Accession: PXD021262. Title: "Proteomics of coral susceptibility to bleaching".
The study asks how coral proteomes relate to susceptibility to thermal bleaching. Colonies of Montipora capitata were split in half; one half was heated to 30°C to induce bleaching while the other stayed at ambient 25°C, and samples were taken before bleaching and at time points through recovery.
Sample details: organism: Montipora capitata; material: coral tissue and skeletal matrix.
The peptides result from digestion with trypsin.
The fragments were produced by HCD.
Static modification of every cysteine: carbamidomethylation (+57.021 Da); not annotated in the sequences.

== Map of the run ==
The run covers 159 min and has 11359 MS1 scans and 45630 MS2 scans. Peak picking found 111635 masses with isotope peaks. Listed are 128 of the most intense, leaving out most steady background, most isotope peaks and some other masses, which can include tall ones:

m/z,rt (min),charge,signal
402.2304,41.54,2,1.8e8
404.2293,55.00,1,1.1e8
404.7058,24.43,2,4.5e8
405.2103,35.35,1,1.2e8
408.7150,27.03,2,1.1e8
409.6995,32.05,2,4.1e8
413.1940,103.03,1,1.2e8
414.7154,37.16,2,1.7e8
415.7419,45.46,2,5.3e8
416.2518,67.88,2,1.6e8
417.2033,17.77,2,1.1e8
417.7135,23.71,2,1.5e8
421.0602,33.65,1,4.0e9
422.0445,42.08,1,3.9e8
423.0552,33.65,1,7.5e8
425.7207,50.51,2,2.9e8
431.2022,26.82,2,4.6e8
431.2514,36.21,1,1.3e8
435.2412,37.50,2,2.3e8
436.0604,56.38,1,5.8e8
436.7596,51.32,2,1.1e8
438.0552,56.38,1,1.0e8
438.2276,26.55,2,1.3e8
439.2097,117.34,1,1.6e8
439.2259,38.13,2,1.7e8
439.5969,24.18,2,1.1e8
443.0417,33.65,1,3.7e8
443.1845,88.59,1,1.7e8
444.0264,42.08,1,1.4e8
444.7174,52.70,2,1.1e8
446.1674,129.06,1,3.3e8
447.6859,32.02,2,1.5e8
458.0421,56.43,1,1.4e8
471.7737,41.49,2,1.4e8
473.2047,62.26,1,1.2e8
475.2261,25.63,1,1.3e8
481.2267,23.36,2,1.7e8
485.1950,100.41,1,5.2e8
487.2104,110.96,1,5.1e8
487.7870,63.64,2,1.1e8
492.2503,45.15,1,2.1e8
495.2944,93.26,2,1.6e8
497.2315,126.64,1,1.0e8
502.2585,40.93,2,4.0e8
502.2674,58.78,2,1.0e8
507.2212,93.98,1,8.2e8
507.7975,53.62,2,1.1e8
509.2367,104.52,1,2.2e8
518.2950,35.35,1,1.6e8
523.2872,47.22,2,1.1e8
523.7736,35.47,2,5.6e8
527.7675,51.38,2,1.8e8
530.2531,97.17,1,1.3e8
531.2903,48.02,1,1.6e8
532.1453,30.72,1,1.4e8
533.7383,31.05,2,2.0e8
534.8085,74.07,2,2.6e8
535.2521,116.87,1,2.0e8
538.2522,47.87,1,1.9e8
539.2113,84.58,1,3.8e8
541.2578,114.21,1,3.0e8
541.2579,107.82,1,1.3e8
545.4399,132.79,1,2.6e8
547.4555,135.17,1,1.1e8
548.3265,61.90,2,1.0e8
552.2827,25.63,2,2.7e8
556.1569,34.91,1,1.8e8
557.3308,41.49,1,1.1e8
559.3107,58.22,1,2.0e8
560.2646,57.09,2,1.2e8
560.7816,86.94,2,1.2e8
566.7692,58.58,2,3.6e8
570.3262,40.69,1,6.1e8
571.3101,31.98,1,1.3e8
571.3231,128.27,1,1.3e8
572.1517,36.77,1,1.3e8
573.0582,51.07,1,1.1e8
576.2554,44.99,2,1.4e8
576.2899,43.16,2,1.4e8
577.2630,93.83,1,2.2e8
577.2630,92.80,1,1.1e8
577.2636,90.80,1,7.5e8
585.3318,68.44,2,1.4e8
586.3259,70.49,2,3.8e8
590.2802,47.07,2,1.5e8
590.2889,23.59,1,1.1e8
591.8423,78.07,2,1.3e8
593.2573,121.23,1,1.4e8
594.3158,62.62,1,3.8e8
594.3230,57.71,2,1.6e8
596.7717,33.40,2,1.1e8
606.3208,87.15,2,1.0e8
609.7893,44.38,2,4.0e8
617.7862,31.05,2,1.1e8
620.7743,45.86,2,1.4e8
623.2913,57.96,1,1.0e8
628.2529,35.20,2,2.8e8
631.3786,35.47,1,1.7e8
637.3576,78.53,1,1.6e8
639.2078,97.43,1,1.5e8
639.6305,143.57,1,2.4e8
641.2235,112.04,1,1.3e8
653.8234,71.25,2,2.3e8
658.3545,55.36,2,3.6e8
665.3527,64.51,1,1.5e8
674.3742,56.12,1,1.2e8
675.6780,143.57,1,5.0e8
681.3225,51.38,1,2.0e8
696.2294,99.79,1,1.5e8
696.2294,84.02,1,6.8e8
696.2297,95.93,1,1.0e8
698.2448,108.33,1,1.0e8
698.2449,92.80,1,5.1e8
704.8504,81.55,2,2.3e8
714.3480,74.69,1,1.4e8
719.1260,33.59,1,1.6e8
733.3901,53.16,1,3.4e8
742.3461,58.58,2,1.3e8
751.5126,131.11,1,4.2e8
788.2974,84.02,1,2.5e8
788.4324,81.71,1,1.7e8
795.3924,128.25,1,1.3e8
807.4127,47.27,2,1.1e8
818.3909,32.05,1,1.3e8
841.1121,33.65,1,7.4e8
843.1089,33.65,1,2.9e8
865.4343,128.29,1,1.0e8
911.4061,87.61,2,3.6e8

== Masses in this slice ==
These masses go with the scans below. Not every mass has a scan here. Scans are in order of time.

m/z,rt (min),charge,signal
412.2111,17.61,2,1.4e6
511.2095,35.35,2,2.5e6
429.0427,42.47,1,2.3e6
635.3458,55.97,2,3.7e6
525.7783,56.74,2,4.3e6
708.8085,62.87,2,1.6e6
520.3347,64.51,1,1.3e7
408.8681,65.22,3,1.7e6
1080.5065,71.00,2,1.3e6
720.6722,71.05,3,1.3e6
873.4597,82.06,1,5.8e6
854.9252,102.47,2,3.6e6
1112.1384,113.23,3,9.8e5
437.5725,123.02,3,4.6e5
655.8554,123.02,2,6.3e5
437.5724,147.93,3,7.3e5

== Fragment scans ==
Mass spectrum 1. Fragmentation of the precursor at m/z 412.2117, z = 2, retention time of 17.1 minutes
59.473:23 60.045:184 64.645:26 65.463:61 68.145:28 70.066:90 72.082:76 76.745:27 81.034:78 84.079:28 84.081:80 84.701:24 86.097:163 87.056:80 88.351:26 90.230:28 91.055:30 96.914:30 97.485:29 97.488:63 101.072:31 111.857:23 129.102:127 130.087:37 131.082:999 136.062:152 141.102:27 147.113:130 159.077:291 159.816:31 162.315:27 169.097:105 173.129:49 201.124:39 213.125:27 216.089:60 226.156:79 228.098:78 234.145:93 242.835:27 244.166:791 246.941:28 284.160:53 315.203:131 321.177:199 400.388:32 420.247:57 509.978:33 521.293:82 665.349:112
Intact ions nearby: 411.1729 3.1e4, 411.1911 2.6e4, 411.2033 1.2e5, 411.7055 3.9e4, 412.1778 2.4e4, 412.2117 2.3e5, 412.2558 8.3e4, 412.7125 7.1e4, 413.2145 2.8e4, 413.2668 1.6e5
Fragment annotation:
- 147.11: y1 +K
- 234.15: y2 +S
- 321.18: y3 +S
- 420.25: y4 +V
- 521.29: y5 +T
- 665.35: y7 +GS
- 159.08: b2 +SA
- 129.10: y1-18
- 130.09: y1-17
- 60.05: a1
- 131.08: a2
- 173.13: int TV-28
- 201.12: int TV
- 72.08: V immonium
- 84.08: K-17 immonium
Candidate sequences: {"SAGSTVSSK": 0.99}

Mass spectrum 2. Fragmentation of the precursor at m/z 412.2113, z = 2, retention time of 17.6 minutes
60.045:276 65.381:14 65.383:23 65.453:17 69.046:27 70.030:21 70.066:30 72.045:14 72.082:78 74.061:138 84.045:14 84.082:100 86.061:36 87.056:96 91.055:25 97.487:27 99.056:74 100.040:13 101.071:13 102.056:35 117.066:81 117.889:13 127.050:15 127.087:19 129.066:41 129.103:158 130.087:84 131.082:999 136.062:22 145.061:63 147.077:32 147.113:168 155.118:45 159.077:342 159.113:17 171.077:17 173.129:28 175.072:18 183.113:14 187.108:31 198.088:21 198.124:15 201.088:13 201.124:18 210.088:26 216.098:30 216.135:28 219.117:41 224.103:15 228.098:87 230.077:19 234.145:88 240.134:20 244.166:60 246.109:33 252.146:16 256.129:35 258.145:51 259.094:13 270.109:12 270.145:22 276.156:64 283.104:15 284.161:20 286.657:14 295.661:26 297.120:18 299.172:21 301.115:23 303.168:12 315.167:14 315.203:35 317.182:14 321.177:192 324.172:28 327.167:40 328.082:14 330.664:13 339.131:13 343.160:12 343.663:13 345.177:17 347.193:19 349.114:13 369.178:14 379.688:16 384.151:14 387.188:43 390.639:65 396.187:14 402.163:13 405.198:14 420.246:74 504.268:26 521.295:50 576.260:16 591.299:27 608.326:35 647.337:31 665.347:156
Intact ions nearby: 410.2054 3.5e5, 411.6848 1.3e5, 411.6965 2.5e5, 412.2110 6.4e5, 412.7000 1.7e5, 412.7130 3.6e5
Same precursor as scan 1. Shared peaks include scan 1's b2, y1, y2, y3, y4, y5 and y7.
Fragment annotation:
- 147.11: y1 +K
- 234.15: y2 +S
- 321.18: y3 +S
- 420.25: y4 +V
- 521.30: y5 +T
- 608.33: y6 +S
- 665.35: y7 +G
- 159.08: b2 +SA
- 216.10: b3 +G
- 129.10: y1-18
- 130.09: y1-17
- 216.14: y2-18
- 303.17: y3-18
- 504.27: y5-17
- 252.15: y5-18^2
- 591.30: y6-17
- 295.66: y6-18^2
- 647.34: y7-18
- 324.17: y7-18^2
- 198.09: b3-18
- 60.05: a1
- 131.08: a2
- 101.07: int AG-28
- 117.07: int GS-28
- 127.05: int GS-18
- 129.07: int AG
- 145.06: int GS
- 147.08: int SS-28
- 159.11: int VS-28
- 173.13: int TV-28
- 175.07: int SS
- 183.11: int TV-18
- 187.11: int VS
- 201.12: int TV
- 228.10: int GST-18
- 246.11: int GST
- 345.18: int GSTV
- 72.08: V immonium
- 74.06: T immonium
- 84.08: K-17 immonium
Candidate sequences: {"SAGSTVSSK": 0.99}

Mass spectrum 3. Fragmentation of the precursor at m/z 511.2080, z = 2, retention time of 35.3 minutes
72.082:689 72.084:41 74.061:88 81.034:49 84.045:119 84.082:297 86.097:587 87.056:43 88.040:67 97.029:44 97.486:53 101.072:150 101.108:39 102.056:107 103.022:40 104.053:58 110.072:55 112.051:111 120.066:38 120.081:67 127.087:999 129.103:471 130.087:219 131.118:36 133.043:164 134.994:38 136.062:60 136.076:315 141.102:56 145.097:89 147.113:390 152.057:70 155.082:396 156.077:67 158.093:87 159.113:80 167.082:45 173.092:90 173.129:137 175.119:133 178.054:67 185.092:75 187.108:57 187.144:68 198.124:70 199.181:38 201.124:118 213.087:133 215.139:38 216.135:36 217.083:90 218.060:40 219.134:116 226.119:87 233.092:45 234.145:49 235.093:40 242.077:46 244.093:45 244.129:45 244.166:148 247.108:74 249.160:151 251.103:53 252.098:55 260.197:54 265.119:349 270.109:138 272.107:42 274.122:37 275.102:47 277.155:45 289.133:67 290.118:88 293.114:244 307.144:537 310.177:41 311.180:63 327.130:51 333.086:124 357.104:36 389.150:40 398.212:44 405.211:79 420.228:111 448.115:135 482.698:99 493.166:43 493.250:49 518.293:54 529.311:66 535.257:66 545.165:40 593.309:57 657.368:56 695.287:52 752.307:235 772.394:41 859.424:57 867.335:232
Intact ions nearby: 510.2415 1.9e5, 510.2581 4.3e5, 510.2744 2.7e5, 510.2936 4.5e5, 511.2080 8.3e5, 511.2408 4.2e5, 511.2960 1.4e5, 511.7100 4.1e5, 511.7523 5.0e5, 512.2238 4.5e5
Fragment annotation:
- 147.11: y1 +K
- 307.14: y2 +C
- 420.23: y3 +I
- 535.26: y4 +D
- 695.29: y5 +C
- 752.31: y6 +G
- 867.34: y7 +D
- 482.70: y8^2 +P
- 155.08: b2 +GP
- 270.11: b3 +D
- 327.13: b4 +G
- 129.10: y1-18
- 130.09: y1-17
- 289.13: y2-18
- 290.12: y2-17
- 252.10: b3-18
- 127.09: a2
- 333.09: int DGC
- 389.15: int CDI
- 448.12: int DGCD
- 545.17: int PDGCD
- 84.08: K-17 immonium
- 86.10: L/I immonium
- 88.04: D immonium
- 101.11: K immonium
- 133.04: C(cam) immonium
Candidate sequences: {"GPDGCDICK": 0.99}

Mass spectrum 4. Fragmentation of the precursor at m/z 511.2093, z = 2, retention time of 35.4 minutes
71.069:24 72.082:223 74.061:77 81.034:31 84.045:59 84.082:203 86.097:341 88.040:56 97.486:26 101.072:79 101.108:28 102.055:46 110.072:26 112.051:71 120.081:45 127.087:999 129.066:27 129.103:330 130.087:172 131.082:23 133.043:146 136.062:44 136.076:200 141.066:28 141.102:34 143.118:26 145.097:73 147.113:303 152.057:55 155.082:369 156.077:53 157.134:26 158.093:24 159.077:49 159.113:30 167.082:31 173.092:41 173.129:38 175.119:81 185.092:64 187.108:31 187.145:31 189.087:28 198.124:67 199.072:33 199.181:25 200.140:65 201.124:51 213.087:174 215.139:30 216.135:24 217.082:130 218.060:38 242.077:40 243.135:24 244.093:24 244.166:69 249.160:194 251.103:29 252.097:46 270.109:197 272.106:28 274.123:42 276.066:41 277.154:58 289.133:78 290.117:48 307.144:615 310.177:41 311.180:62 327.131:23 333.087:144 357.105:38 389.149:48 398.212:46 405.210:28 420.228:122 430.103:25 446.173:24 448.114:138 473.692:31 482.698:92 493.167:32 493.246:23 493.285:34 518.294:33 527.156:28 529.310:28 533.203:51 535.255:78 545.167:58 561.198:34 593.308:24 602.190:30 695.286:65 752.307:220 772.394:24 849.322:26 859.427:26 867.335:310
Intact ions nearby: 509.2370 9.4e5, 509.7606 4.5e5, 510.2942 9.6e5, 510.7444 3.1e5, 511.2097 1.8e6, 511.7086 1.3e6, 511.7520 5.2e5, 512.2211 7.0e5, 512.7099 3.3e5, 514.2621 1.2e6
Same precursor as scan 3 and at about the same time. Recurring here: that scan's y1, y2, y3, y4, y5, y6, y7 and y8^2.
Fragment annotation:
- 147.11: y1 +K
- 307.14: y2 +C
- 420.23: y3 +I
- 535.26: y4 +D
- 695.29: y5 +C
- 752.31: y6 +G
- 867.34: y7 +D
- 482.70: y8^2 +P
- 155.08: b2 +GP
- 270.11: b3 +D
- 327.13: b4 +G
- 602.19: b6 +CD
- 129.10: y1-18
- 130.09: y1-17
- 289.13: y2-18
- 290.12: y2-17
- 849.32: y7-18
- 473.69: y8-18^2
- 252.10: b3-18
- 127.09: a2
- 185.09: int PD-28
- 213.09: int PD
- 218.06: int GC
- 274.12: int IC
- 276.07: int CD
- 333.09: int DGC
- 389.15: int CDI
- 446.17: int GCDI
- 448.11: int DGCD
- 545.17: int PDGCD
- 84.08: K-17 immonium
- 86.10: L/I immonium
- 88.04: D immonium
- 101.11: K immonium
- 133.04: C(cam) immonium
Candidate sequences: {"GPDGCDICK": 0.99}

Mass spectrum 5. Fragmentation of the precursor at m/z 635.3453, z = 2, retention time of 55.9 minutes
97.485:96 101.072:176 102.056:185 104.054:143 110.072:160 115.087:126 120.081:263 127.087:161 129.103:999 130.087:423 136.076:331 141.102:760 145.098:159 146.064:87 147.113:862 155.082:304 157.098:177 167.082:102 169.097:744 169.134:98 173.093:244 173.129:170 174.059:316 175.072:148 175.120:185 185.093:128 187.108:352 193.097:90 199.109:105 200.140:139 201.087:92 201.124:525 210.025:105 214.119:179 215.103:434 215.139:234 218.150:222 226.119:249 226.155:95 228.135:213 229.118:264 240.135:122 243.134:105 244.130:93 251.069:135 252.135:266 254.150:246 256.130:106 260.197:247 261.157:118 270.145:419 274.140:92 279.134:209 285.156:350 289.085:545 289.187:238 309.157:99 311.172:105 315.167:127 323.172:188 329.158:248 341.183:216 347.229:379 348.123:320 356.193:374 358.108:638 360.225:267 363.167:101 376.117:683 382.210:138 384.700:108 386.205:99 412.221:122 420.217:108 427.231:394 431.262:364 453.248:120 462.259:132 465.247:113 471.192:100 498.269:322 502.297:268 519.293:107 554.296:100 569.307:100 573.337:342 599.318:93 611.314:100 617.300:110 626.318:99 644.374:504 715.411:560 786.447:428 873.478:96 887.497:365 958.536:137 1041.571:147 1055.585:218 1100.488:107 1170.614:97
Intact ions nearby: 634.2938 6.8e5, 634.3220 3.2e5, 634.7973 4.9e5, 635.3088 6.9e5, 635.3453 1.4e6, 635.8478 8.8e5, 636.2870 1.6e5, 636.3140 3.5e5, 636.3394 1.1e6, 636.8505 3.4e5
Fragment annotation:
- 147.11: y1 +K
- 218.15: y2 +A
- 289.19: y3 +A
- 360.23: y4 +A
- 431.26: y5 +A
- 502.30: y6 +A
- 573.34: y7 +A
- 644.37: y8 +A
- 715.41: y9 +A
- 786.45: y10 +A
- 873.48: y11 +S
- 201.09: b2 +AE
- 626.32: b7
- 129.10: y1-18
- 130.09: y1-17
- 200.14: y2-18
- 201.12: y2-17
- 173.09: a2
- 270.15: a3
- 214.12: int AAA
- 285.16: int AAAA
- 102.06: E immonium
Candidate sequences: {"AEPVSAAAAAAAAAK": 0.99}

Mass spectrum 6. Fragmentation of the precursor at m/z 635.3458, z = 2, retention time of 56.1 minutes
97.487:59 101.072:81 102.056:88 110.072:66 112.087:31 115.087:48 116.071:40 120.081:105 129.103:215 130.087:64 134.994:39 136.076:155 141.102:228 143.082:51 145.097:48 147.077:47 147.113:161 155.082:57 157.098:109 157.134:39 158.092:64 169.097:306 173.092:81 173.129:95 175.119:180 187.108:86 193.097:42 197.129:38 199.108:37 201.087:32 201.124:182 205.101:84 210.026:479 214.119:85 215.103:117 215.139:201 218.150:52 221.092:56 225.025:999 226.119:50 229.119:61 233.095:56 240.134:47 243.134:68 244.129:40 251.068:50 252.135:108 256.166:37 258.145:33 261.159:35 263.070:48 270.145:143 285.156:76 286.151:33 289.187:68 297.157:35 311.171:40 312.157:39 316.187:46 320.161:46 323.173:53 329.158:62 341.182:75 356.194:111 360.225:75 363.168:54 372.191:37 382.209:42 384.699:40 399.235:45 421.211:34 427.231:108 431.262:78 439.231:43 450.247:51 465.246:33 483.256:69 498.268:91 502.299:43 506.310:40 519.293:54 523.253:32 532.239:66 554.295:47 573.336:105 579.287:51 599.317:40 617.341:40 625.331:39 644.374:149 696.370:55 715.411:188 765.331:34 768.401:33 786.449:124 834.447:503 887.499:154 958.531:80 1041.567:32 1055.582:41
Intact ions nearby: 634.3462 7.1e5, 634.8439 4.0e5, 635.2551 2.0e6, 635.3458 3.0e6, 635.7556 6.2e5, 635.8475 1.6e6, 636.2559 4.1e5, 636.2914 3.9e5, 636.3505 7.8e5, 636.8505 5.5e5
Same precursor as scan 5 and at about the same time. The peaks in common include scan 5's y3, y4, y5, y6, y7, y8, y9 and y10.
Fragment annotation:
- 147.11: y1 +K
- 218.15: y2 +A
- 289.19: y3 +A
- 360.23: y4 +A
- 431.26: y5 +A
- 502.30: y6 +A
- 573.34: y7 +A
- 644.37: y8 +A
- 715.41: y9 +A
- 786.45: y10 +A
- 201.09: b2 +AE
- 129.10: y1-18
- 130.09: y1-17
- 201.12: y2-17
- 173.09: a2
- 270.15: a3
- 102.06: E immonium
Candidate sequences: {"AEPVSAAAAAAAAAK": 0.99}

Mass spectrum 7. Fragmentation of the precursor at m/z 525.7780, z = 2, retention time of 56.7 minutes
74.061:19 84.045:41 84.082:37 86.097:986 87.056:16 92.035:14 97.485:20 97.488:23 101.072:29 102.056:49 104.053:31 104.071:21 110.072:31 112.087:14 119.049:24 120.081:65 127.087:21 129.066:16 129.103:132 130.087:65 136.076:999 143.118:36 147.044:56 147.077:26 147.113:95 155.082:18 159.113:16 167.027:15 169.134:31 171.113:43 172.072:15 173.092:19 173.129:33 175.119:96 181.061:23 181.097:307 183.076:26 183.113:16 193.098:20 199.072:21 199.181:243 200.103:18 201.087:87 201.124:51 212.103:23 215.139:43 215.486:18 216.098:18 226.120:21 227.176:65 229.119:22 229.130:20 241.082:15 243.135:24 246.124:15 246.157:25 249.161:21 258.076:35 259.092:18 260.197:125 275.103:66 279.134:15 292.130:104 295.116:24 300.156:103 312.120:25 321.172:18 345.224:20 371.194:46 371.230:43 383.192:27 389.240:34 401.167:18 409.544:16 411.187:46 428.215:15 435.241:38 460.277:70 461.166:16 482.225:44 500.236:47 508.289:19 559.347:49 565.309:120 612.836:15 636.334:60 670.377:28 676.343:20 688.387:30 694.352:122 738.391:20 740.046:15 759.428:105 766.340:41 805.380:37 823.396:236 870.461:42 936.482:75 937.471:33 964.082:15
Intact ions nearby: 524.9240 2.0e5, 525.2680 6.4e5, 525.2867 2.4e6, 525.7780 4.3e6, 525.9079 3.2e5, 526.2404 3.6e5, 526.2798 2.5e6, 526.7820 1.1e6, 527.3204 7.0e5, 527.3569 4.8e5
Fragment annotation:
- 147.11: y1 +K
- 260.20: y2 +L
- 389.24: y3 +E
- 460.28: y4 +A
- 559.35: y5 +V
- 688.39: y6 +E
- 759.43: y7 +A
- 292.13: b2 +YQ
- 129.10: y1-18
- 130.09: y1-17
- 371.23: y3-18
- 670.38: y6-18
- 870.46: y8-17
- 435.24: y8-18^2
- 275.10: b2-17
- 143.12: int VA-28
- 171.11: int VA
- 173.09: int AE-28
- 183.08: int AE-18
- 200.10: int QA
- 201.09: int AE
- 201.12: int EV-28
- 215.14: int EL-28
- 229.12: int EV
- 243.14: int EL
- 300.16: int AEV
- 371.19: int AEVA
- 428.22: int QAEV
- 84.05: E-18 immonium
- 84.08: K-17 immonium
- 86.10: L/I immonium
- 101.07: Q immonium
- 102.06: E immonium
- 136.08: Y immonium
Candidate sequences: {"YQAEVAELK": 0.99}

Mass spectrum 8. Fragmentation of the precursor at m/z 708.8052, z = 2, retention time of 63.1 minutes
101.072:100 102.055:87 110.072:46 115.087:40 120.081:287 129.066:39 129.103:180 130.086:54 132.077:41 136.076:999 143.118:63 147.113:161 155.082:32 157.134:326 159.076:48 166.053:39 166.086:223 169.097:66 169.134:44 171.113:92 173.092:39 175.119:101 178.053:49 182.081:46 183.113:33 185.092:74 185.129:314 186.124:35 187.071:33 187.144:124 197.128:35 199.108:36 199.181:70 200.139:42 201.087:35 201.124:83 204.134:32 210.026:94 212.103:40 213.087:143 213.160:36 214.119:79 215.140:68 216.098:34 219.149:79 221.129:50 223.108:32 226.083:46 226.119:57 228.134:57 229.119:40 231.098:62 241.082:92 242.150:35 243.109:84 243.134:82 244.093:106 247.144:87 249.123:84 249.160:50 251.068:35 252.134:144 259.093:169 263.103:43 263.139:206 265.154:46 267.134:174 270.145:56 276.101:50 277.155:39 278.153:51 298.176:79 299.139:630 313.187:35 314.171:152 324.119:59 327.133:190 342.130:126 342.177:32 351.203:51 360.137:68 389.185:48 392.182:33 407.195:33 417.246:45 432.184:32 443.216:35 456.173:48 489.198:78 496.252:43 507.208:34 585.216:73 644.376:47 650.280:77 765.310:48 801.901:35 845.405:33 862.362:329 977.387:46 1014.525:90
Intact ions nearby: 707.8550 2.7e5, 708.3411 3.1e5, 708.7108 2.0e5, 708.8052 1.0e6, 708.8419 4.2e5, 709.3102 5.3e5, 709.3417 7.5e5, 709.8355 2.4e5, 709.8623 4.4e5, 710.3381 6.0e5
Fragment annotation:
- 147.11: y1 +K
- 278.15: y2 +M
- 407.20: y3 +E
- 650.28: y5 +NE
- 765.31: y6 +D
- 862.36: y7 +P
- 977.39: y8 +D
- 489.20: y8^2
- 327.13: b2 +YY
- 129.10: y1-18
- 130.09: y1-17
- 389.19: y3-18
- 299.14: a2
- 392.18: int YID
- 456.17: int PDNE
- 585.22: int PDNEE
- 102.06: E immonium
- 136.08: Y immonium
Candidate sequences: {"YYIDPDNEEMK": 0.98}

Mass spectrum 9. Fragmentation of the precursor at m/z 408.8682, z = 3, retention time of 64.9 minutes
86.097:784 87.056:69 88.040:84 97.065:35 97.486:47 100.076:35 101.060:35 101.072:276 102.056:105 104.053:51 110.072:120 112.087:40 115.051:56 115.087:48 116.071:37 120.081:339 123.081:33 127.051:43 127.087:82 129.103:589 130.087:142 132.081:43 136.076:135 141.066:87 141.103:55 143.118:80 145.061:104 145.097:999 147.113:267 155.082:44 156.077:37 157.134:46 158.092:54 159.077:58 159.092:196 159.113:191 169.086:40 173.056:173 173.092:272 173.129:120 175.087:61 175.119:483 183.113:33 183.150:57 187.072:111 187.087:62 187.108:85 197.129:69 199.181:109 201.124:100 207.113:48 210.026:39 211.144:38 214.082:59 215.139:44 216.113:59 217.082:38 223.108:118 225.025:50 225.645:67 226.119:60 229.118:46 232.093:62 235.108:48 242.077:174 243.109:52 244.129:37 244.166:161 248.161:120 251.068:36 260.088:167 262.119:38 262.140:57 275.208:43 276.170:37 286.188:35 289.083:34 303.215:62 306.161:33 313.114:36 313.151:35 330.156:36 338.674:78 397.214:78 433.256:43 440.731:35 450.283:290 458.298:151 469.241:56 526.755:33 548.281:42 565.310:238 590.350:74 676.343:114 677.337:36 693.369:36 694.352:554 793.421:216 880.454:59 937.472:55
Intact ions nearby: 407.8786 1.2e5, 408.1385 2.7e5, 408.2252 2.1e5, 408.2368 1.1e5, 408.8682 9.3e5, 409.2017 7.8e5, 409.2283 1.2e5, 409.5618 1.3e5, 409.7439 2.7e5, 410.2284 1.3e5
Fragment annotation:
- 175.12: y1 +R
- 303.22: y2 +K
- 450.28: y3 +F
- 225.65: y3^2
- 565.31: y4 +D
- 694.35: y5 +E
- 793.42: y6 +V
- 397.21: y6^2
- 880.45: y7 +S
- 440.73: y7^2
- 937.47: y8 +G
- 469.24: y8^2
- 526.76: y9^2 +D
- 173.09: b2 +TA
- 158.09: y1-17
- 286.19: y2-17
- 433.26: y3-17
- 548.28: y4-17
- 676.34: y5-18
- 338.67: y5-18^2
- 155.08: b2-18
- 145.10: a2
- 226.12: int GSV-18
- 242.08: int DGS-18
- 244.13: int GSV
- 260.09: int DGS
- 88.04: D immonium
- 102.06: E immonium
- 112.09: R-17 immonium
- 120.08: F immonium
Candidate sequences: {"TADGSVEDFKR": 0.99}

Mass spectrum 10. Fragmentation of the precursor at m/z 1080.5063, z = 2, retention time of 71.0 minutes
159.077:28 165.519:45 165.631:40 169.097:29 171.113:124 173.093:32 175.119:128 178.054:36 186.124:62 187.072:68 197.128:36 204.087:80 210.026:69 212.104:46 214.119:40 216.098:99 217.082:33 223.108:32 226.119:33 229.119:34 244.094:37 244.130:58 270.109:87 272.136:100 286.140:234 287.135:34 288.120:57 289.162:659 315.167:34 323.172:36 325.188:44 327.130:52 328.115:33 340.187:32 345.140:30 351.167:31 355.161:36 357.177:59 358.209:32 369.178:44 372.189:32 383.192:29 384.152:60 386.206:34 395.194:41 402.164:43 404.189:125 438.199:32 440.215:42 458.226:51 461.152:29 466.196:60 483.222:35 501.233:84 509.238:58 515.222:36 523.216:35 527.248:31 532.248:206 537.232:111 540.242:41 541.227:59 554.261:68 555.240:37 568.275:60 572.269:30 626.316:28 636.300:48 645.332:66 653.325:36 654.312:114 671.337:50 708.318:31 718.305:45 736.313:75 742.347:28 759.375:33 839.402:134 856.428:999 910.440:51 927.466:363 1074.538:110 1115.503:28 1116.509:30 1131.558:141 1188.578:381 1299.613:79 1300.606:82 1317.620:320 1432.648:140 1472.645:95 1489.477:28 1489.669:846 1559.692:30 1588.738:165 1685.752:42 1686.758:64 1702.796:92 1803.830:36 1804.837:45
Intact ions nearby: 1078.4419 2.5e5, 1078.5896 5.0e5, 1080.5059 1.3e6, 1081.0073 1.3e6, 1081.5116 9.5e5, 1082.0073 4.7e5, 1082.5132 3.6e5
Fragment annotation:
- 175.12: y1 +R
- 289.16: y2 +N
- 404.19: y3 +D
- 532.25: y4 +Q
- 645.33: y5 +I
- 759.38: y6 +N
- 856.43: y7 +P
- 927.47: y8 +A
- 1074.54: y9 +F
- 1131.56: y10 +G
- 1188.58: y11 +G
- 1317.62: y12 +E
- 1432.65: y13 +D
- 1489.67: y14 +G
- 1588.74: y15 +V
- 1702.80: y16 +N
- 1803.83: y17 +T
- 171.11: b2 +GI
- 286.14: b3 +D
- 357.18: b4 +A
- 458.23: b5 +T
- 572.27: b6 +N
- 671.34: b7 +V
- 272.14: y2-17
- 515.22: y4-17
- 742.35: y6-17
- 839.40: y7-17
- 910.44: y8-17
- 1299.61: y12-18
- 708.32: y13-17^2
- 1472.65: y14-17
- 1685.75: y16-17
- 440.22: b5-18
- 554.26: b6-18
- 555.24: b6-17
- 653.33: b7-18
- 654.31: b7-17
- 159.08: int DA-28
- 169.10: int AP
- 173.09: int AT
- 186.12: int NV-28
- 187.07: int DA
- 212.10: int PN
- 214.12: int NV
- 216.10: int TN
- 229.12: int ID
- 244.09: int QD
- 270.11: int DAT-18
- 287.14: int ATN
- 288.12: int DAT
- 315.17: int TNV
- 325.19: int PNI
- 372.19: int TNVG
- 386.21: int ATNV
- 402.16: int DATN
- 568.28: int PNIQD
- 1300.61: y12-18+i
- 1686.76: y16-17+i
- 1804.84: y17+i
Candidate sequences: {"GIDATNVGDEGGFAPNIQDNR": 0.99}

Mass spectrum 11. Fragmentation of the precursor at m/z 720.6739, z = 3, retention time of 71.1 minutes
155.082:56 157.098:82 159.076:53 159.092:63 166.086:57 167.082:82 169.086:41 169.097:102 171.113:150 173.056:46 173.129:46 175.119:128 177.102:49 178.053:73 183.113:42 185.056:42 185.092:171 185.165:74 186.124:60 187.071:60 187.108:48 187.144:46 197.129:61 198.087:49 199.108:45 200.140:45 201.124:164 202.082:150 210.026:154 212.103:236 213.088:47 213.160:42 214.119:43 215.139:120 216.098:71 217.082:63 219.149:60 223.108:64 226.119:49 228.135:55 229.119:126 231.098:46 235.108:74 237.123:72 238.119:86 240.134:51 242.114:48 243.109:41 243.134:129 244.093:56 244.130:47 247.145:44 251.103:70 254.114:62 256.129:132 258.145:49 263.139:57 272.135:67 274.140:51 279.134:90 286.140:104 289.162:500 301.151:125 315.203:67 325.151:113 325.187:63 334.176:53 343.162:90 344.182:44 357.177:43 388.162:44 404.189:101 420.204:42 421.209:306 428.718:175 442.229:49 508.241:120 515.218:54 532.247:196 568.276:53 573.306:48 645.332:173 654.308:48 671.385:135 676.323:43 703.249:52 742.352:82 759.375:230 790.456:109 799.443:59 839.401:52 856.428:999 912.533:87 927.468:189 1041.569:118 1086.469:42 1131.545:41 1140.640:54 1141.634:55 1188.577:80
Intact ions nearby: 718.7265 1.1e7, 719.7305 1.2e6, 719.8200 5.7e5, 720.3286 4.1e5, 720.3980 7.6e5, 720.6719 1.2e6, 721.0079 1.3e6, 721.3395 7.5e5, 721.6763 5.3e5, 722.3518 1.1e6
Same neutral mass as scan 10, in a different charge state and at about the same time. The peaks in common include scan 10's y3, y4, y5, y6, y7, y8, y10 and y11.
Fragment annotation:
- 175.12: y1 +R
- 289.16: y2 +N
- 404.19: y3 +D
- 532.25: y4 +Q
- 645.33: y5 +I
- 759.38: y6 +N
- 856.43: y7 +P
- 428.72: y7^2
- 927.47: y8 +A
- 1131.55: y10 +GF
- 1188.58: y11 +G
- 171.11: b2 +GI
- 286.14: b3 +D
- 357.18: b4 +A
- 1086.47: b12
- 272.14: y2-17
- 515.22: y4-17
- 742.35: y6-17
- 839.40: y7-17
- 420.20: y7-17^2
- 654.31: b7-17
- 258.15: a3
- 244.09: int EGG
- 325.19: int PNI
- 568.28: int PNIQD
Candidate sequences: {"GIDATNVGDEGGFAPNIQDNR": 0.99}

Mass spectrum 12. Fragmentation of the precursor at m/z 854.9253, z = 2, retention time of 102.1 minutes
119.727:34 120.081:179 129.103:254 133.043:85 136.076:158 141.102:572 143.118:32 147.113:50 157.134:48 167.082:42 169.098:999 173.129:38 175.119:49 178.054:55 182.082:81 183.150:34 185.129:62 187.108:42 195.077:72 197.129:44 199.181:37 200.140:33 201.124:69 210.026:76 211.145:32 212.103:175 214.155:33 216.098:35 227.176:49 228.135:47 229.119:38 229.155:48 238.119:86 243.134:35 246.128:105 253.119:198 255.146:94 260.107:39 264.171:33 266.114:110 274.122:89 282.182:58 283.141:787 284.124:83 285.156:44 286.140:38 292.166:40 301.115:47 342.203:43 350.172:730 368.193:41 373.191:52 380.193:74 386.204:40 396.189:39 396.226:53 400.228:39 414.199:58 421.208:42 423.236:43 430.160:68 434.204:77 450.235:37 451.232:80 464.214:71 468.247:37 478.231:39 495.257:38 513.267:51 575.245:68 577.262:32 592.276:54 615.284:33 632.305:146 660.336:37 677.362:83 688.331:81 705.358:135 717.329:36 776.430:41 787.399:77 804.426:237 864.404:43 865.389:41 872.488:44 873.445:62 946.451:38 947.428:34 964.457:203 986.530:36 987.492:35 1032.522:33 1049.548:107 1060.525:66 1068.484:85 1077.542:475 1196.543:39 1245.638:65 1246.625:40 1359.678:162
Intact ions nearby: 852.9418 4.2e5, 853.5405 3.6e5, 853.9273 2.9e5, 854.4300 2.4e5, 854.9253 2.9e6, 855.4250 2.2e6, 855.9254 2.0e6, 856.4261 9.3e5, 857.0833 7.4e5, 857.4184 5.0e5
Fragment annotation:
- 182.08: y1 +Y
- 253.12: y2 +A
- 350.17: y3 +P
- 464.21: y4 +N
- 632.31: y6 +PA
- 292.17: b2 +KY
- 421.21: b3 +E
- 478.23: b4 +G
- 592.28: b5 +N
- 705.36: b6 +L
- 804.43: b7 +V
- 964.46: b8 +C
- 1077.54: b9 +L
- 1245.64: b11 +PA
- 1359.68: b12 +N
- 615.28: y6-17
- 575.25: b5-17
- 688.33: b6-17
- 787.40: b7-17
- 946.45: b8-18
- 947.43: b8-17
- 1060.53: b9-17
- 264.17: a2
- 450.24: a4
- 677.36: a6
- 776.43: a7
- 1049.55: a9
- 282.18: int LPA
- 283.14: int PAN
- 285.16: int GNL
- 301.12: int EGN
- 373.19: int LVC
- 380.19: int PANP
- 396.23: int LPAN
- 414.20: int EGNL
- 451.23: int PANPA
- 133.04: C(cam) immonium
- 136.08: Y immonium
Candidate sequences: {"KYEGNLVCLPANPAY": 0.99}

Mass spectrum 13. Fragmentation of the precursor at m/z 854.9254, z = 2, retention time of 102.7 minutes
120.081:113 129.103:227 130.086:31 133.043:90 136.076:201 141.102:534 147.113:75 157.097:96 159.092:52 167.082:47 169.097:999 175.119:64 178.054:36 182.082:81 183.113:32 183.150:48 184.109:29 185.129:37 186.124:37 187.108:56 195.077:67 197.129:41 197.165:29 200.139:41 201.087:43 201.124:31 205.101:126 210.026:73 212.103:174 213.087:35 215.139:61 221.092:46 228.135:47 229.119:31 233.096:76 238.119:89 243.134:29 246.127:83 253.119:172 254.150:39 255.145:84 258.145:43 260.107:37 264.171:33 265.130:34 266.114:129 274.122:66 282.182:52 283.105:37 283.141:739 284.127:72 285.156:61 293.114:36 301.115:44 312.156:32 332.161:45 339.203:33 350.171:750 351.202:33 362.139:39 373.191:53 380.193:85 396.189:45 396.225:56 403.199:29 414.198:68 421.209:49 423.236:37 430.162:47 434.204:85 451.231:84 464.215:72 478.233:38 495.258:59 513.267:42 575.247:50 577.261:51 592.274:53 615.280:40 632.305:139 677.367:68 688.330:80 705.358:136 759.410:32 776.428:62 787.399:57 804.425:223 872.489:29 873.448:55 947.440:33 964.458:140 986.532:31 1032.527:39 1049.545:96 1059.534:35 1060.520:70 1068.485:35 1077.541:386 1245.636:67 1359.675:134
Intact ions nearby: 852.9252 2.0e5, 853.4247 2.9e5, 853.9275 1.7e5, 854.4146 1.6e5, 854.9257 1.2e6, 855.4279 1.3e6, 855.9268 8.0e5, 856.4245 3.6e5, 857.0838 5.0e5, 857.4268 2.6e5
The same precursor as scan 12. Shared peaks include scan 12's b9, b11, b12, y1, y2, y3, y4 and y6.
Fragment annotation:
- 182.08: y1 +Y
- 253.12: y2 +A
- 350.17: y3 +P
- 464.22: y4 +N
- 632.31: y6 +PA
- 421.21: b3 +KYE
- 478.23: b4 +G
- 592.27: b5 +N
- 705.36: b6 +L
- 804.43: b7 +V
- 964.46: b8 +C
- 1077.54: b9 +L
- 1245.64: b11 +PA
- 1359.68: b12 +N
- 332.16: y3-18
- 615.28: y6-17
- 403.20: b3-18
- 575.25: b5-17
- 688.33: b6-17
- 787.40: b7-17
- 947.44: b8-17
- 1059.53: b9-18
- 1060.52: b9-17
- 264.17: a2
- 677.37: a6
- 776.43: a7
- 1049.55: a9
- 282.18: int LPA
- 283.11: int EGN-18
- 283.14: int PAN
- 285.16: int GNL
- 301.12: int EGN
- 373.19: int LVC
- 380.19: int PANP
- 396.23: int LPAN
- 414.20: int EGNL
- 451.23: int PANPA
- 133.04: C(cam) immonium
- 136.08: Y immonium
Candidate sequences: {"KYEGNLVCLPANPAY": 0.99}

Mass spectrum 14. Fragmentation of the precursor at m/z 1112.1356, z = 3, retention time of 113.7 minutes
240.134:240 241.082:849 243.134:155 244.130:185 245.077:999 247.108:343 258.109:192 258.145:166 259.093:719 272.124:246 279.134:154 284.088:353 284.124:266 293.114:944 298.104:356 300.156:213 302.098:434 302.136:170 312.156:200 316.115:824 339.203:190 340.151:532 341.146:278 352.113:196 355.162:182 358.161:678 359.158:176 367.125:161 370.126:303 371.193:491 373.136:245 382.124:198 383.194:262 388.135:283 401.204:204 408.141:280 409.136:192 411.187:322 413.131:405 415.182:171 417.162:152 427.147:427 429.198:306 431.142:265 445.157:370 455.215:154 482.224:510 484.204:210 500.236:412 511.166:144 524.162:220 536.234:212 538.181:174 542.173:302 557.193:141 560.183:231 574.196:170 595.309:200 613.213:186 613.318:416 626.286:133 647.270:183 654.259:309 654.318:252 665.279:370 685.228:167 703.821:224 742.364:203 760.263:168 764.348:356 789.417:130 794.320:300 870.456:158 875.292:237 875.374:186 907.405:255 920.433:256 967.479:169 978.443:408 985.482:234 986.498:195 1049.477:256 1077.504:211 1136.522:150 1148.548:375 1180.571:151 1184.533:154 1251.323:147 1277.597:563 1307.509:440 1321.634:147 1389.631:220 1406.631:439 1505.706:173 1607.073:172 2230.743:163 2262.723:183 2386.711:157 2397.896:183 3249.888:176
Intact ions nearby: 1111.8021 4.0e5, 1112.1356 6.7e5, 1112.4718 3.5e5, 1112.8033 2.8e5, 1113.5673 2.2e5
Fragment annotation:
- 245.08: b2 +ED
- 358.16: b3 +L
- 429.20: b4 +A
- 500.24: b5 +A
- 613.32: b6 +L
- 742.36: b7 +E
- 870.46: b8 +K
- 985.48: b9 +D
- 1148.55: b10 +Y
- 1277.60: b11 +E
- 1406.63: b12 +E
- 703.82: b12^2
- 1505.71: b13 +V
- 293.11: y2-18
- 340.15: b3-18
- 411.19: b4-18
- 482.22: b5-18
- 595.31: b6-18
- 967.48: b9-18
- 401.20: a4
- 258.11: int EAG
- 272.12: int GVD
- 284.12: int VDS-18
- 298.10: int GEE-18
- 300.16: int DLA
- 302.14: int VDS
- 316.12: int GEE
- 359.16: int GVDS
- 370.13: int EEE-18
- 371.19: int DLAA
- 388.14: int EEE
- 408.14: int DYE
- 415.18: int EEVG
- 445.16: int GEEE
- 536.23: int EKDY
Candidate sequences: {"EDLAALEKDYEEVGVDSAEAGEEEDEAEEY as its M+1 isotope": 0.90}

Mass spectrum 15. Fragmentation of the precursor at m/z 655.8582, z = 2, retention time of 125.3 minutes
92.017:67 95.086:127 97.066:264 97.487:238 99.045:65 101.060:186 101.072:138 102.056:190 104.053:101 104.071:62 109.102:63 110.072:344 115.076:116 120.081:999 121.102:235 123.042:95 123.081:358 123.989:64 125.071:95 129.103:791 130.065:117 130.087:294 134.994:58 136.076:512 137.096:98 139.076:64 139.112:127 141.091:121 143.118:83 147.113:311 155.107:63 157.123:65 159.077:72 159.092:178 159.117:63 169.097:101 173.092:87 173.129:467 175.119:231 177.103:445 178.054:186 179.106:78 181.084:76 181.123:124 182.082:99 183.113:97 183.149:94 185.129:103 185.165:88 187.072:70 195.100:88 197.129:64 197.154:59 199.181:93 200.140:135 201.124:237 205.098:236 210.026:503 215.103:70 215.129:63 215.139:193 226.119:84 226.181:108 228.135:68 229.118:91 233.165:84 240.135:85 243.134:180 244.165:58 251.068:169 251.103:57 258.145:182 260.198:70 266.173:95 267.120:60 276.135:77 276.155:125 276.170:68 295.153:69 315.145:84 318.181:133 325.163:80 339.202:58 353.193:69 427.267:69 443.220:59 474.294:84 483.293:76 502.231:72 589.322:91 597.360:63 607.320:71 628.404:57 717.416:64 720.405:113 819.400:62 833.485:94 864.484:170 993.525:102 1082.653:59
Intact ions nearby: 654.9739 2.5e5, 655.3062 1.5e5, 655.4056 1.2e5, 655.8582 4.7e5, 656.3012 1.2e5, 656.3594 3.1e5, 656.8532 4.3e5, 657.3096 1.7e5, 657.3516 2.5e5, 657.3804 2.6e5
Fragment annotation:
- 147.11: y1 +K
- 276.16: y2 +E
- 474.29: y4 +VV
- 589.32: y5 +D
- 717.42: y6 +K
- 864.48: y7 +F
- 993.53: y8 +E
- 205.10: b2 +GF
- 318.18: b3 +L
- 129.10: y1-18
- 130.09: y1-17
- 258.15: y2-18
- 819.40: b7-18
- 177.10: a2
- 102.06: E immonium
- 120.08: F immonium
Candidate sequences: {"GFLEFKDVVEK": 0.99}

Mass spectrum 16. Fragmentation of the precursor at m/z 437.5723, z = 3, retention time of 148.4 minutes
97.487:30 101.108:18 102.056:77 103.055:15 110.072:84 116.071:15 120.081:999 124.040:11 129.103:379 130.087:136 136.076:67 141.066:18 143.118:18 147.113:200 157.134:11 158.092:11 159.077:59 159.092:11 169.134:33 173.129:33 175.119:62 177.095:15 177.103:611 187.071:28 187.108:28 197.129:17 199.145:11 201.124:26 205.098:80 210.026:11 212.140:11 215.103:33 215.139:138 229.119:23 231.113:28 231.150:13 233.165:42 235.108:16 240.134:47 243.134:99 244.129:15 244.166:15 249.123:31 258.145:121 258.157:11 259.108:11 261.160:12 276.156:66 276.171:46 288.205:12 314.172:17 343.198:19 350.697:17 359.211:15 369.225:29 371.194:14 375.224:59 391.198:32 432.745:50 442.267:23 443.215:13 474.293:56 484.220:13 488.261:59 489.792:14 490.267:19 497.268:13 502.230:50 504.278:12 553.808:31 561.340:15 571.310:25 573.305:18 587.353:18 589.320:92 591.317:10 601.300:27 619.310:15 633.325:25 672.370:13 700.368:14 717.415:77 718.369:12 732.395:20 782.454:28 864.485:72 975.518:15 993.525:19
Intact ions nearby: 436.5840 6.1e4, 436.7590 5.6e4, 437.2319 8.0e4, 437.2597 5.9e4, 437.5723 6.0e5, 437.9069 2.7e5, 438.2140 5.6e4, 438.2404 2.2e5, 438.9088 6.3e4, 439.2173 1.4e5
The same neutral mass as scan 15, at another charge, but 23 min later. Shared peaks include that scan's b2, y1, y2, y4, y5, y6, y7 and y8.
Fragment annotation:
- 147.11: y1 +K
- 276.16: y2 +E
- 375.22: y3 +V
- 474.29: y4 +V
- 589.32: y5 +D
- 717.42: y6 +K
- 359.21: y6^2
- 864.49: y7 +F
- 432.75: y7^2
- 993.53: y8 +E
- 497.27: y8^2
- 553.81: y9^2 +L
- 205.10: b2 +GF
- 129.10: y1-18
- 130.09: y1-17
- 258.15: y2-18
- 571.31: y5-18
- 350.70: y6-17^2
- 975.52: y8-18
- 488.26: y8-18^2
- 177.10: a2
- 187.11: int DV-28
- 199.15: int VV
- 201.12: int VE-28
- 215.10: int DV
- 215.14: int LE-28
- 229.12: int VE
- 233.17: int FL-28
- 243.13: int LE
- 244.13: int KD
- 261.16: int FL
- 276.17: int FK
- 314.17: int DVV
- 343.20: int KDV
- 391.20: int FKD
- 442.27: int KDVV
- 443.22: int DVVE
- 490.27: int FKDV
- 101.11: K immonium
- 102.06: E immonium
- 120.08: F immonium
Candidate sequences: {"GFLEFKDVVEK": 0.99}

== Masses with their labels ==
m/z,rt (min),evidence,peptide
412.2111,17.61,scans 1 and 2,SAGSTVSSK
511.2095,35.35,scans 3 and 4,GPDGCDICK
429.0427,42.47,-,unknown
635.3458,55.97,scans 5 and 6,AEPVSAAAAAAAAAK
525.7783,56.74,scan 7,YQAEVAELK
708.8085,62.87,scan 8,YYIDPDNEEMK
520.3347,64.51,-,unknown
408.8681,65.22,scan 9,TADGSVEDFKR
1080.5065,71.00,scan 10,GIDATNVGDEGGFAPNIQDNR
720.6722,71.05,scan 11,GIDATNVGDEGGFAPNIQDNR
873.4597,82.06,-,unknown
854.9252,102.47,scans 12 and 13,KYEGNLVCLPANPAY
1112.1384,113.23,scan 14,EDLAALEKDYEEVGVDSAEAGEEEDEAEEY as its M+1 isotope
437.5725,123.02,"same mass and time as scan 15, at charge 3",GFLEFKDVVEK
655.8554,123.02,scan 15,GFLEFKDVVEK
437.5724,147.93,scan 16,GFLEFKDVVEK